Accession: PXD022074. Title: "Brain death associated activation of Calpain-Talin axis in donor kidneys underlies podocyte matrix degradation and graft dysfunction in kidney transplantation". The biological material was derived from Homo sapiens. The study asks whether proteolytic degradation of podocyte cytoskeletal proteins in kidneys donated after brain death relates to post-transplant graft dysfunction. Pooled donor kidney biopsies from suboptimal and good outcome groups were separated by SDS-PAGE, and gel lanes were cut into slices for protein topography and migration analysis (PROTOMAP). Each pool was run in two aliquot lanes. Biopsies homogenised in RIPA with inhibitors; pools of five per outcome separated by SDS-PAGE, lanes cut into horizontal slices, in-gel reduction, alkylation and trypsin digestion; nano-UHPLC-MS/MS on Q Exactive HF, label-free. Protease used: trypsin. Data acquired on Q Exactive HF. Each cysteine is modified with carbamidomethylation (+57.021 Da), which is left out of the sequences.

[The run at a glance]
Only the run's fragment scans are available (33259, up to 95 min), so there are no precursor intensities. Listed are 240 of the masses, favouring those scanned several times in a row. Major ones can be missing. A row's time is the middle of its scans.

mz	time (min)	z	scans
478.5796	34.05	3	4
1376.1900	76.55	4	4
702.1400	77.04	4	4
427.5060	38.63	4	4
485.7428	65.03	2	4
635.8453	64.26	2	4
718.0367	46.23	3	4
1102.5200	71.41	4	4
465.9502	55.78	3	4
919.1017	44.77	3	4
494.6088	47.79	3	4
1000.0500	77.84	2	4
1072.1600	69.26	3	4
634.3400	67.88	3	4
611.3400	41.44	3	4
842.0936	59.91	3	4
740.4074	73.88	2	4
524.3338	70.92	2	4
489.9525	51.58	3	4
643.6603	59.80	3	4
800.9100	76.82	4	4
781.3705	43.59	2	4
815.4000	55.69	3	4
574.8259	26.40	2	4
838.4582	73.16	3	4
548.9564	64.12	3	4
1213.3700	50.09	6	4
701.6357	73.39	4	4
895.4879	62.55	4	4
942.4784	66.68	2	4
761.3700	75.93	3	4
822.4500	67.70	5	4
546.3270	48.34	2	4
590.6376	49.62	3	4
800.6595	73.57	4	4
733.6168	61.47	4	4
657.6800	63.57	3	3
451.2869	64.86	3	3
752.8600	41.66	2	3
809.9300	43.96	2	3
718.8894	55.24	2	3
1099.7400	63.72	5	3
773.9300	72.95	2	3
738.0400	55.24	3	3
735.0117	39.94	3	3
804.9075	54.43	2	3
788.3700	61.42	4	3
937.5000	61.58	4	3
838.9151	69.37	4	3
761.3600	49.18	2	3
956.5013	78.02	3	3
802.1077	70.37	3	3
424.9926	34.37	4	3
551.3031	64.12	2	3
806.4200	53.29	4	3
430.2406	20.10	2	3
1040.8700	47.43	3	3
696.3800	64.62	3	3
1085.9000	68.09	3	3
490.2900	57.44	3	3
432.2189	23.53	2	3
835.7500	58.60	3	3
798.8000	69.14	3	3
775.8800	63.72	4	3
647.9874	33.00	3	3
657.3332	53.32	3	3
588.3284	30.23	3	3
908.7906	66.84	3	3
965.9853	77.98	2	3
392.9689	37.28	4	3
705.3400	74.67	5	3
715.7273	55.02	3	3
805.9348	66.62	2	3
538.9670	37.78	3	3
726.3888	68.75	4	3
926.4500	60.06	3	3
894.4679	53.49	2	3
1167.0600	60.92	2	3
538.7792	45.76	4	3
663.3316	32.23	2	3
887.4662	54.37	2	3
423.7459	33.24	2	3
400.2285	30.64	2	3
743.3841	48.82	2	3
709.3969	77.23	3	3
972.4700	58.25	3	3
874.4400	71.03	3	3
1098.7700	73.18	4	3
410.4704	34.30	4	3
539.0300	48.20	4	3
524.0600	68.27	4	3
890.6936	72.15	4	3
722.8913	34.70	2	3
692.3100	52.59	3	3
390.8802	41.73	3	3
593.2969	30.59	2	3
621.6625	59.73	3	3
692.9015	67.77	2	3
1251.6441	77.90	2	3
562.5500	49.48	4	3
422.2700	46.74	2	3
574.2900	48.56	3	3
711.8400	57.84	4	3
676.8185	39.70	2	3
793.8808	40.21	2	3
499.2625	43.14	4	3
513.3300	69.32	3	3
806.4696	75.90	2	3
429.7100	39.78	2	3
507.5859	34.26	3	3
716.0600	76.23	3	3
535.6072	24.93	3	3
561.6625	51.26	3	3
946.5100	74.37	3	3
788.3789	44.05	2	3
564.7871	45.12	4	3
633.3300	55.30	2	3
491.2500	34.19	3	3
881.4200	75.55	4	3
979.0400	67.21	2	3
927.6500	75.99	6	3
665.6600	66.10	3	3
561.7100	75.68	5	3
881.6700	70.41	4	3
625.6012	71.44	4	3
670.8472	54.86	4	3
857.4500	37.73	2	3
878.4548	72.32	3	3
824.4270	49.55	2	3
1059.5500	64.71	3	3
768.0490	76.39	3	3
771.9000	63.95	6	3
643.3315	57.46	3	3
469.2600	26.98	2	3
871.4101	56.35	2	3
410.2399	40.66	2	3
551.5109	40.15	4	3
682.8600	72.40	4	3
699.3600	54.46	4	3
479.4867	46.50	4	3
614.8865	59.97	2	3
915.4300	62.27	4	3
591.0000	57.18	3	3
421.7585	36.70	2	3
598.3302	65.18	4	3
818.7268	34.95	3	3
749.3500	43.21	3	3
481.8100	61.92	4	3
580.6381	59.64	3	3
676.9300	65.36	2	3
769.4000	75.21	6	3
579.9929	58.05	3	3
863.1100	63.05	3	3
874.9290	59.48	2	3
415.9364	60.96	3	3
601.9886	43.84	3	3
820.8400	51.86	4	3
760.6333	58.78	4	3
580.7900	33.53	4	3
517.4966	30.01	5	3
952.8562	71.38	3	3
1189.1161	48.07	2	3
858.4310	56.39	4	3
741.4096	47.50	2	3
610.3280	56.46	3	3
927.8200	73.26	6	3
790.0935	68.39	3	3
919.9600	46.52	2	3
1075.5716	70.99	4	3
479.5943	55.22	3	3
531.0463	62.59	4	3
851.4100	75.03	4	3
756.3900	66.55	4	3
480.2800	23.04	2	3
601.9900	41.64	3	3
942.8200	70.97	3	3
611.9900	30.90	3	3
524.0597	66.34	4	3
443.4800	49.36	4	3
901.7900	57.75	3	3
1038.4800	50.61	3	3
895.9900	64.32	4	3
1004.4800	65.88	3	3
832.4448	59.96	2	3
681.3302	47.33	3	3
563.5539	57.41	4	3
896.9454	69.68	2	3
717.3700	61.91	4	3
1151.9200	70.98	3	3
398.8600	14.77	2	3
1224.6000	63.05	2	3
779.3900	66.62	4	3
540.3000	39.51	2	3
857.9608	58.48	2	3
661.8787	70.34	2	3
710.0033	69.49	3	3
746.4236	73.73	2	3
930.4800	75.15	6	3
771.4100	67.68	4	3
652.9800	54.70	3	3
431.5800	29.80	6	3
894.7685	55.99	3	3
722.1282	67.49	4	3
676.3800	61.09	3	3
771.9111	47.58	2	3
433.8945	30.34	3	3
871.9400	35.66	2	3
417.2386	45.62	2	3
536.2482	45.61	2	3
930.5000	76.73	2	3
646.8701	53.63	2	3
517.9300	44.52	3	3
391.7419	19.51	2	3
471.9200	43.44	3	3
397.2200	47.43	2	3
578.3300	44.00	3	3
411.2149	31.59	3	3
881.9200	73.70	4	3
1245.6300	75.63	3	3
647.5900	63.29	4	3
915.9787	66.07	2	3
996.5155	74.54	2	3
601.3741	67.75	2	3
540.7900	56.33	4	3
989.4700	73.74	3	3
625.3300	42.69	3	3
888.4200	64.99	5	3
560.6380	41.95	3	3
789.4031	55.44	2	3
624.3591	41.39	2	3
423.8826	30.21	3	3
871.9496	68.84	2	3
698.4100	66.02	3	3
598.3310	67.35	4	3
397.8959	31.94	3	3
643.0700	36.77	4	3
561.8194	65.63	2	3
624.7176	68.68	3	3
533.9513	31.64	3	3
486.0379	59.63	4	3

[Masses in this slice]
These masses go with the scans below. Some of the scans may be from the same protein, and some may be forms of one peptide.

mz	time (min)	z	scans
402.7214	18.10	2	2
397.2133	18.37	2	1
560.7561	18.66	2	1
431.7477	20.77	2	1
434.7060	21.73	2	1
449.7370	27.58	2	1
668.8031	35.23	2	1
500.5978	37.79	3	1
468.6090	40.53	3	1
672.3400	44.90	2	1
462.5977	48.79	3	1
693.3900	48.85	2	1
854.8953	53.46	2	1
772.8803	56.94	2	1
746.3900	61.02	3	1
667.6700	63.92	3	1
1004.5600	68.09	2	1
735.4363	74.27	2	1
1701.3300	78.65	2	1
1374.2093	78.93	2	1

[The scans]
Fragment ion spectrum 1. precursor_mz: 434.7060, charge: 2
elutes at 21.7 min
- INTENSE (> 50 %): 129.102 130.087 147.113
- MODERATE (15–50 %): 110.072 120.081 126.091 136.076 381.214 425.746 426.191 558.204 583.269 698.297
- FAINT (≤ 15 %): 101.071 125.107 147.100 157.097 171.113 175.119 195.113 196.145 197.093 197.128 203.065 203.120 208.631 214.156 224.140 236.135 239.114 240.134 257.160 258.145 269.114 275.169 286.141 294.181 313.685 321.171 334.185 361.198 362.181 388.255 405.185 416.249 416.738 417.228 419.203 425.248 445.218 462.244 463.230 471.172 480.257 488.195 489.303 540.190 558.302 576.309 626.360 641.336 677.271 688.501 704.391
Possible identities:
#1 [Acetyl]-KDSDSFK (prob. 90%)
Assignments:
* 147.113 = y1
* 294.181 = y2
* 381.214 = y3
* 583.269 = y5
* 698.297 = y6
* 171.113 = b1
* 286.141 = b2
* 488.195 = b4
* 129.102 = y1-H2O
* 130.087 = y1-NH3
* 269.114 = b2-NH3
* 471.172 = b4-NH3
* 558.204 = b5-NH3
* 258.145 = a2
* 426.191 = prec-NH3++
* 203.065 = int DS
* 120.081 = imm. F

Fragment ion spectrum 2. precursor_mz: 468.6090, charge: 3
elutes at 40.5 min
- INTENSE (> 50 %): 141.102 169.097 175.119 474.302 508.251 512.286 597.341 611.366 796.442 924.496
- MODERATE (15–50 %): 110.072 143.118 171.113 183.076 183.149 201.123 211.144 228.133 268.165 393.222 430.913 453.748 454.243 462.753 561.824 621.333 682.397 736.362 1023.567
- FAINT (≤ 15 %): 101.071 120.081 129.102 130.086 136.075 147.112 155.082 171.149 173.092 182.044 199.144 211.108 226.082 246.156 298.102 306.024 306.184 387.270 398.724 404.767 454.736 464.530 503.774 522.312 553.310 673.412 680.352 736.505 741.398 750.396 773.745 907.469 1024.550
Possible identities:
#1 LPAVVQNAHSLVR (prob. 99%)
Assignments:
* 175.119 = y1
* 387.270 = y3
* 474.302 = y4
* 611.366 = y5
* 306.184 = y5++
* 682.397 = y6
* 796.442 = y7
* 398.724 = y7++
* 924.496 = y8
* 462.753 = y8++
* 1023.567 = y9
* 512.286 = y9++
* 561.824 = y10++
* 597.341 = y11++
* 430.913 = y12+++
* 211.144 = b2
* 907.469 = y8-NH3
* 453.748 = y8-H2O++
* 454.243 = y8-NH3++
* 503.774 = y9-NH3++
* 553.310 = y10-NH3++
* 183.149 = a2
* 141.102 = int PA-CO
* 143.118 = int AV-CO
* 169.097 = int PA
* 171.113 = int AV
* 171.149 = int VV-CO
* 199.144 = int VV
* 201.123 = int SL
* 228.133 = int VQ
* 268.165 = int PAV
* 101.071 = imm. Q
* 110.072 = imm. H

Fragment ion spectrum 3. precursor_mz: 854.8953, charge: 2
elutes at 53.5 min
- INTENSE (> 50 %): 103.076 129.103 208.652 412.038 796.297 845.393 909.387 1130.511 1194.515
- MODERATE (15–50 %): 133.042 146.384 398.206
Possible identities:
#1 ALACVADVLGCM[Oxidation]AEGR (prob. 60%)
Assignments:
* 796.297 = y7
* 909.387 = y8
* 1194.515 = y11
* 845.393 = y8-CH4SO
* 133.042 = imm. C(cam)

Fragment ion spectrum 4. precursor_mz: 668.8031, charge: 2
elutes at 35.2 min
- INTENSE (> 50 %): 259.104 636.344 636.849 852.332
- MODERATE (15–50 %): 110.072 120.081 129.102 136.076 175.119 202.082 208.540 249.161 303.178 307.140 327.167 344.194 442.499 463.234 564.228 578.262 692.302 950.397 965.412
Possible identities:
#1 SNGLICGGN[Deamidated]GVCK (prob. 98%)
Assignments:
* 307.140 = y2
* 463.234 = y4
* 578.262 = y5
* 692.302 = y7
* 852.332 = y8
* 965.412 = y9
* 202.082 = b2
* 259.104 = b3
* 129.102 = y1-H2O

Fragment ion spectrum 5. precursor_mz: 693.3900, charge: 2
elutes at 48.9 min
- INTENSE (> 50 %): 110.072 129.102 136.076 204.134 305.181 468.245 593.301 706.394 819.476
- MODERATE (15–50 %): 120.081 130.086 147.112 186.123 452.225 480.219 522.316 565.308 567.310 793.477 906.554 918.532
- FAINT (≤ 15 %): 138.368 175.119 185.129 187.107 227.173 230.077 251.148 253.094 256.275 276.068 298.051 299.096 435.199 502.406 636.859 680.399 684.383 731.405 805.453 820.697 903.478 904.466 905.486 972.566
Possible identities:
#1 LNDHLLLVYTGK (prob. 99%)
Assignments:
* 147.112 = y1
* 204.134 = y2
* 305.181 = y3
* 468.245 = y4
* 567.310 = y5
* 680.399 = y6
* 793.477 = y7
* 906.554 = y8
* 522.316 = y9++
* 636.859 = y11++
* 480.219 = b4
* 593.301 = b5
* 706.394 = b6
* 819.476 = b7
* 918.532 = b8
* 129.102 = y1-H2O
* 130.086 = y1-NH3
* 186.123 = y2-H2O
* 187.107 = y2-NH3
* 452.225 = a4
* 565.308 = a5
* 684.383 = prec-H2O++
* 227.173 = int LL
* 230.077 = int ND
* 251.148 = int HL
* 253.094 = int DH
* 110.072 = imm. H
* 136.076 = imm. Y

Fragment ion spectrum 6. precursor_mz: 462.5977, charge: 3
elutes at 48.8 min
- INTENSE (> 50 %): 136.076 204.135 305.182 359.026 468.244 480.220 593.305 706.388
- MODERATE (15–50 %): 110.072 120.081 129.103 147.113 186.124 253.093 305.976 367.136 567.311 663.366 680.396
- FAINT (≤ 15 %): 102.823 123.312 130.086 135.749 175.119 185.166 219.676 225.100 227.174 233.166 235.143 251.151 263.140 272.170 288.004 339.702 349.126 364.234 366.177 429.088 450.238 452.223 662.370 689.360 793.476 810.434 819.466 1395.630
Same neutral mass as scan 5, at another charge and at about the same time. Shared peaks include scan 5's b7, y1, y2, y3, y4, y5, y6 and y7.
Possible identities:
#1 LNDHLLLVYTGK (prob. 99%)
Assignments:
* 147.113 = y1
* 204.135 = y2
* 305.182 = y3
* 468.244 = y4
* 567.311 = y5
* 680.396 = y6
* 793.476 = y7
* 480.220 = b4
* 593.305 = b5
* 706.388 = b6
* 819.466 = b7
* 129.103 = y1-H2O
* 130.086 = y1-NH3
* 186.124 = y2-H2O
* 450.238 = y4-H2O
* 663.366 = y6-NH3
* 689.360 = b6-NH3
* 452.223 = a4
* 225.100 = int DH-CO
* 227.174 = int LL
* 235.143 = int VY-CO
* 251.151 = int HL
* 253.093 = int DH
* 263.140 = int VY
* 364.234 = int HLL
* 366.177 = int DHL
* 367.136 = int NDH
* 110.072 = imm. H
* 136.076 = imm. Y

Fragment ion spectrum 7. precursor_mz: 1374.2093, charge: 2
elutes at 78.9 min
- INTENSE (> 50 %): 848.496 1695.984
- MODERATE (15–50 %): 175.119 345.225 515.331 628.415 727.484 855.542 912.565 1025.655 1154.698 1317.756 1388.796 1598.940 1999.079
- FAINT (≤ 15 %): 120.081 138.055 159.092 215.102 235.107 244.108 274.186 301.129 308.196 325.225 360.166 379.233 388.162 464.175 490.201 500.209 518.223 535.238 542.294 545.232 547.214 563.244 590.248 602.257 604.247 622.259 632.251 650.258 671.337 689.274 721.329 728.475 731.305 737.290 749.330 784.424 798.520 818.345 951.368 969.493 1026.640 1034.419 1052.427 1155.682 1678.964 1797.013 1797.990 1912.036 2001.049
Possible identities:
#1 VDFSGGWSDTPPLAYELGGAVLGLAVR (prob. 99%)
Assignments:
* 175.119 = y1
* 274.186 = y2
* 345.225 = y3
* 515.331 = y5
* 628.415 = y6
* 727.484 = y7
* 798.520 = y8
* 855.542 = y9
* 912.565 = y10
* 1025.655 = y11
* 1154.698 = y12
* 1317.756 = y13
* 1388.796 = y14
* 1598.940 = y16
* 1695.984 = y17
* 848.496 = y17++
* 1797.013 = y18
* 1912.036 = y19
* 1999.079 = y20
* 215.102 = b2
* 563.244 = b6
* 749.330 = b7
* 951.368 = b9
* 1052.427 = b10
* 1678.964 = y17-NH3
* 545.232 = b6-H2O
* 731.305 = b7-H2O
* 818.345 = b8-H2O
* 1034.419 = b10-H2O
* 721.329 = a7
* 235.107 = int FS
* 244.108 = int GW
* 301.129 = int GGW
* 308.196 = int PPL
* 379.233 = int PPLA
* 388.162 = int SGGW
* 542.294 = int PPLAY
* 671.337 = int PPLAYE
* 120.081 = imm. F
* 159.092 = imm. W

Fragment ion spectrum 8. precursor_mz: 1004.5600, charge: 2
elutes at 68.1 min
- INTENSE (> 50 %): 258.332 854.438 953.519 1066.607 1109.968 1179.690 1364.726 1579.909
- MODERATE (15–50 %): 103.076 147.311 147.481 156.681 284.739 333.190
Possible identities:
#1 VGSGGATLNALLVAAEHLSAR isolated at M+1 (prob. 85%)
Assignments:
* 333.190 = y3
* 953.519 = y9
* 1066.607 = y10
* 1179.690 = y11

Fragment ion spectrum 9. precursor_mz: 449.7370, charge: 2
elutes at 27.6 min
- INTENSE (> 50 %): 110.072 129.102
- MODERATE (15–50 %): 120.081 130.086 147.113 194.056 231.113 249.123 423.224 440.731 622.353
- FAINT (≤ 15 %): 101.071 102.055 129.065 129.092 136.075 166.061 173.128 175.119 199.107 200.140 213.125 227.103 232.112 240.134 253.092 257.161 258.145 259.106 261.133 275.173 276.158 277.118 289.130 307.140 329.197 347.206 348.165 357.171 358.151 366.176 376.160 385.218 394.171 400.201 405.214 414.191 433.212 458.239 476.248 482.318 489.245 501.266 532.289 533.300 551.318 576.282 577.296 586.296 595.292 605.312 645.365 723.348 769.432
Possible identities:
#1 EFAKFEK (prob. 99%)
Assignments:
* 147.113 = y1
* 276.158 = y2
* 423.224 = y3
* 551.318 = y4
* 622.353 = y5
* 769.432 = y6
* 385.218 = y6++
* 277.118 = b2
* 476.248 = b4
* 129.102 = y1-H2O
* 130.086 = y1-NH3
* 258.145 = y2-H2O
* 405.214 = y3-H2O
* 533.300 = y4-H2O
* 259.106 = b2-H2O
* 458.239 = b4-H2O
* 605.312 = b5-H2O
* 102.055 = a1
* 249.123 = a2
* 440.731 = prec-H2O++
* 347.206 = int FAK
* 120.081 = imm. F

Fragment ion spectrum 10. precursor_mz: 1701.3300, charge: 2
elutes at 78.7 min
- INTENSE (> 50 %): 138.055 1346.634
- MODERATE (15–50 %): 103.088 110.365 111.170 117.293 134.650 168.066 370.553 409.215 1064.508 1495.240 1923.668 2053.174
Possible identities:
#1 LGPGSPPGVWVCSTDMLLSVPANPGISWDSFR isolated at M+2 (prob. 60%)
Assignments:
* 409.215 = y3
* 1064.508 = y9
* 1346.634 = y12

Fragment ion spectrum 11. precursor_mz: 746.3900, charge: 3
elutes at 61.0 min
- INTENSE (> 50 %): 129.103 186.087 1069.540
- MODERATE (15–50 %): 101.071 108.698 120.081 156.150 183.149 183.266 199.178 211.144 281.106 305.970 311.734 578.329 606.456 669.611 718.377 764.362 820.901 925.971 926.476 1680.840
Possible identities:
#1 QGSLPLLGQCLTSYWEQKK isolated at M+1 (prob. 90%)
Assignments:
* 718.377 = y5
* 1069.540 = y8
* 764.362 = y12++
* 820.901 = y13++
* 925.971 = y15++
* 186.087 = b2
* 129.103 = y1-H2O
* 578.329 = b6-H2O
* 101.071 = a1
* 926.476 = y15++ isotope

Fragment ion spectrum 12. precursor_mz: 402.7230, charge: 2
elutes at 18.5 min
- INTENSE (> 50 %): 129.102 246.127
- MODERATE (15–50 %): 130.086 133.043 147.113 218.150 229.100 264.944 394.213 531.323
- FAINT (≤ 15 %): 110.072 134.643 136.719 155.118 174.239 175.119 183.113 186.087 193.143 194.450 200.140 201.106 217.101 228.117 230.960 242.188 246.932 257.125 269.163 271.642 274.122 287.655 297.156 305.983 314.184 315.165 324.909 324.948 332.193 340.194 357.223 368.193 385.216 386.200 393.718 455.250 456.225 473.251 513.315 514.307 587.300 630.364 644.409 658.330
Possible identities:
#1 CLKANAK (prob. 98%)
Assignments:
* 147.113 = y1
* 218.150 = y2
* 332.193 = y3
* 531.323 = y5
* 644.409 = y6
* 274.122 = b2
* 473.251 = b4
* 587.300 = b5
* 658.330 = b6
* 129.102 = y1-H2O
* 130.086 = y1-NH3
* 200.140 = y2-H2O
* 314.184 = y3-H2O
* 315.165 = y3-NH3
* 385.216 = y4-H2O
* 386.200 = y4-NH3
* 456.225 = b4-NH3
* 133.043 = a1
* 246.127 = a2
* 393.718 = prec-H2O++
* 394.213 = prec-NH3++
* 186.087 = int AN
* 242.188 = int LK
* 257.125 = int ANA

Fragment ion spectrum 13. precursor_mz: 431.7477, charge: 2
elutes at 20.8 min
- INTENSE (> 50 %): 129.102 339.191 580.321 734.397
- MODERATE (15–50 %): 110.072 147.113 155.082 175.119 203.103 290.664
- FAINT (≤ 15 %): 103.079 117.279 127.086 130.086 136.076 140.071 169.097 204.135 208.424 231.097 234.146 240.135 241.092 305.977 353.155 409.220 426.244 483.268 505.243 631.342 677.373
Possible identities:
#1 KGPPGPPGR (prob. 99%)
Assignments:
* 175.119 = y1
* 426.244 = y4
* 483.268 = y5
* 580.321 = y6
* 290.664 = y6++
* 677.373 = y7
* 339.191 = y7++
* 734.397 = y8
* 409.220 = y4-NH3
* 169.097 = b2-NH3
* 127.086 = int GP-CO
* 155.082 = int GP

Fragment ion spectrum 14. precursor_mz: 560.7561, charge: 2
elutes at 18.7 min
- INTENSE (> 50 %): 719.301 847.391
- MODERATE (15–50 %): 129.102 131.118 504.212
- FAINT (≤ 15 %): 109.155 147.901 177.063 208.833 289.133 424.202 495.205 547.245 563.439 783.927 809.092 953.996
Possible identities:
#1 ICKGDEGGER (prob. 90%)
Assignments:
* 547.245 = y5
* 719.301 = y7
* 847.391 = y8
* 424.202 = y8++
* 504.212 = y9++
* 495.205 = y9-H2O++
* 289.133 = int CK

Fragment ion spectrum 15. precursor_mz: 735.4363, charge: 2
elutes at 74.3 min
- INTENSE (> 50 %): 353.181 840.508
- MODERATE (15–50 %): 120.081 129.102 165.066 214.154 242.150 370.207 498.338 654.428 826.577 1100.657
Possible identities:
#1 QLQFLWGVPLIR (prob. 90%)
Assignments:
* 498.338 = y4
* 654.428 = y6
* 840.508 = y7
* 1100.657 = y9
* 242.150 = b2
* 370.207 = b3
* 353.181 = b3-NH3
* 214.154 = a2
* 120.081 = imm. F

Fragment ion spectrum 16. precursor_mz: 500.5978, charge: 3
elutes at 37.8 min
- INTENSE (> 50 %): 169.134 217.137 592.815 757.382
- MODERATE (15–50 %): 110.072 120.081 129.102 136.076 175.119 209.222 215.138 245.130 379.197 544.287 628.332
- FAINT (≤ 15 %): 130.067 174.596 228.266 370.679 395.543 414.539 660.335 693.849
Possible identities:
#1 LMAPGCEPLTVRR (prob. 90%)
Assignments:
* 175.119 = y1
* 544.287 = y9++
* 592.815 = y10++
* 395.543 = y10+++
* 628.332 = y11++
* 693.849 = y12++
* 245.130 = b2
* 217.137 = a2
* 215.138 = int LT

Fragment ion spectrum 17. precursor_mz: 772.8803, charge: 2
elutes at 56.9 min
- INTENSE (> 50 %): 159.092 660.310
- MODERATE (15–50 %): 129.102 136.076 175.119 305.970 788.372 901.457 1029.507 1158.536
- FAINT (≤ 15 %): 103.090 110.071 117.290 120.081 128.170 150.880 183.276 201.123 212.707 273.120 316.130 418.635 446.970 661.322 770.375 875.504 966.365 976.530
Possible identities:
#1 LSWEQLQPCLDR (prob. 99%)
Assignments:
* 175.119 = y1
* 660.310 = y5
* 788.372 = y6
* 901.457 = y7
* 1029.507 = y8
* 201.123 = b2
* 273.120 = y2-NH3
* 316.130 = int WE
* 159.092 = imm. W

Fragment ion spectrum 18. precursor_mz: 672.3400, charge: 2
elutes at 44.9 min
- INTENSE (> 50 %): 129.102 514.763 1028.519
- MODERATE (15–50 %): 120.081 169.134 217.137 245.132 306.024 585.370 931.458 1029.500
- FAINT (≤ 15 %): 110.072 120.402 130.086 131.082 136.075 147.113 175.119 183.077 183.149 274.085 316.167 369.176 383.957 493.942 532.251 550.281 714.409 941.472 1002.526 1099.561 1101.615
Against scan 16, the neutral mass is about 156.11 Da lighter. The peaks in common include scan 16's b2 and y1. Moved by the same mass, divided by the ion's charge: scan 16's y10++ to 514.763 (y9++ here), y11++ to 550.281 (y10++ here).
Possible identities:
#1 LMAPGCEPLTVR (prob. 90%)
Assignments:
* 175.119 = y1
* 585.370 = y5
* 714.409 = y6
* 931.458 = y8
* 1028.519 = y9
* 514.763 = y9++
* 1099.561 = y10
* 550.281 = y10++
* 245.132 = b2
* 316.167 = b3
* 217.137 = a2

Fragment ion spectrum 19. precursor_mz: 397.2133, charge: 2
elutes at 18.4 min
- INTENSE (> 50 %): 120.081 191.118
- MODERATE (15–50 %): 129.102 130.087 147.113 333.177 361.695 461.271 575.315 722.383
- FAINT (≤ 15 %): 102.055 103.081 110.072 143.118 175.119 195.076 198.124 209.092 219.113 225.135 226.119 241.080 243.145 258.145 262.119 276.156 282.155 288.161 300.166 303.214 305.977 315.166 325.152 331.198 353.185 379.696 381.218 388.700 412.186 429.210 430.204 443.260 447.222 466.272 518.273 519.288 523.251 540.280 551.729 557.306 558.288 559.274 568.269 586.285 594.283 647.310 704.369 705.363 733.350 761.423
Possible identities:
#1 AFNKGEK (prob. 99%)
Assignments:
* 147.113 = y1
* 276.156 = y2
* 333.177 = y3
* 461.271 = y4
* 575.315 = y5
* 288.161 = y5++
* 722.383 = y6
* 361.695 = y6++
* 219.113 = b2
* 518.273 = b5
* 647.310 = b6
* 129.102 = y1-H2O
* 130.087 = y1-NH3
* 258.145 = y2-H2O
* 315.166 = y3-H2O
* 443.260 = y4-H2O
* 557.306 = y5-H2O
* 558.288 = y5-NH3
* 704.369 = y6-H2O
* 705.363 = y6-NH3
* 353.185 = y6-NH3++
* 191.118 = a2
* 388.700 = prec-NH3++
* 243.145 = int NK
* 262.119 = int FN
* 300.166 = int NKG
* 429.210 = int NKGE
* 102.055 = imm. E
* 120.081 = imm. F

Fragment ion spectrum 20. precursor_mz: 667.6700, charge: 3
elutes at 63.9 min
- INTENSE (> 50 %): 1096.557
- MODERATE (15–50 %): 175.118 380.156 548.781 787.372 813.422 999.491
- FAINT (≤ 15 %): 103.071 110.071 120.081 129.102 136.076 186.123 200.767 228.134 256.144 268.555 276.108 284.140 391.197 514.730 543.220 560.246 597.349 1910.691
Possible identities:
#1 QGAGTYLNVPWSEFFKR isolated at M+1 (prob. 80%)
#2 QGAGTYLN[Deamidated]VPWSEFFKR (prob. 5%)
Deamidation and a 13C precursor both add about 1 Da.
Assignments, assuming the first:
* 175.118 = y1
* 597.349 = y4
* 813.422 = y6
* 1096.557 = y8
* 548.781 = y8++
* 560.246 = b6-H2O
* 787.372 = b8-H2O
* 228.134 = int LN
* 256.144 = int PW-CO
* 284.140 = int PW
* 391.197 = int YLN
* 120.081 = imm. F
* 136.076 = imm. Y

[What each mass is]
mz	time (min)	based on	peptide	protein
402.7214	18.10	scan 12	CLKANAK	ITGB1
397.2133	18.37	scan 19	AFNKGEK	ITGB1
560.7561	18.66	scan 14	ICKGDEGGER	SEMA4B
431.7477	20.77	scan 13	KGPPGPPGR	CC2D1A
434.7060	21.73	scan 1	[Acetyl]-KDSDSFK	ITGB1
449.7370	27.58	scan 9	EFAKFEK	ITGB1
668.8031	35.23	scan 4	SNGLICGGN[Deamidated]GVCK	ITGB1
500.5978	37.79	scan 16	LMAPGCEPLTVRR	FCSK
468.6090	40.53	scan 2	LPAVVQNAHSLVR	FCSK
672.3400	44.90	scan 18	LMAPGCEPLTVR	FCSK
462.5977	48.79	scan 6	LNDHLLLVYTGK	FCSK
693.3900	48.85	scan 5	LNDHLLLVYTGK	FCSK
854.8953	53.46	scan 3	ALACVADVLGCM[Oxidation]AEGR (uncertain)	FCSK, if the peptide is right
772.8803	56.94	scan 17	LSWEQLQPCLDR	FCSK
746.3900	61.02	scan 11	QGSLPLLGQCLTSYWEQKK isolated at M+1	FCSK
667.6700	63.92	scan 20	QGAGTYLNVPWSEFFKR isolated at M+1 (uncertain)	FCSK
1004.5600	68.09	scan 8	VGSGGATLNALLVAAEHLSAR isolated at M+1	FCSK
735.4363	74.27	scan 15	QLQFLWGVPLIR	UBE3B
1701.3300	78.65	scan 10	LGPGSPPGVWVCSTDMLLSVPANPGISWDSFR isolated at M+2 (uncertain)	FCSK, if the peptide is right
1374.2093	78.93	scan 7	VDFSGGWSDTPPLAYELGGAVLGLAVR	FCSK

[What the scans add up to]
- Scans 1, 4, 9, 12 and 19: 5 peptides of Integrin beta-1 (ITGB1, P05556). These scans cover residues 27-33, 438-444, 563-575, 651-657 and 762-768 of its 798 residues.
- Scans 2, 5, 6, 7, 8, 11, 16, 17, 18 and 20: 9 peptides of L-fucose kinase (FCSK, Q8N0W3). These scans cover residues 54-74, 449-465, 528-539, 715-741, 923-934, 953-965 and 976-1007 of its 1084 residues. Scans 3 and 10 may belong here too.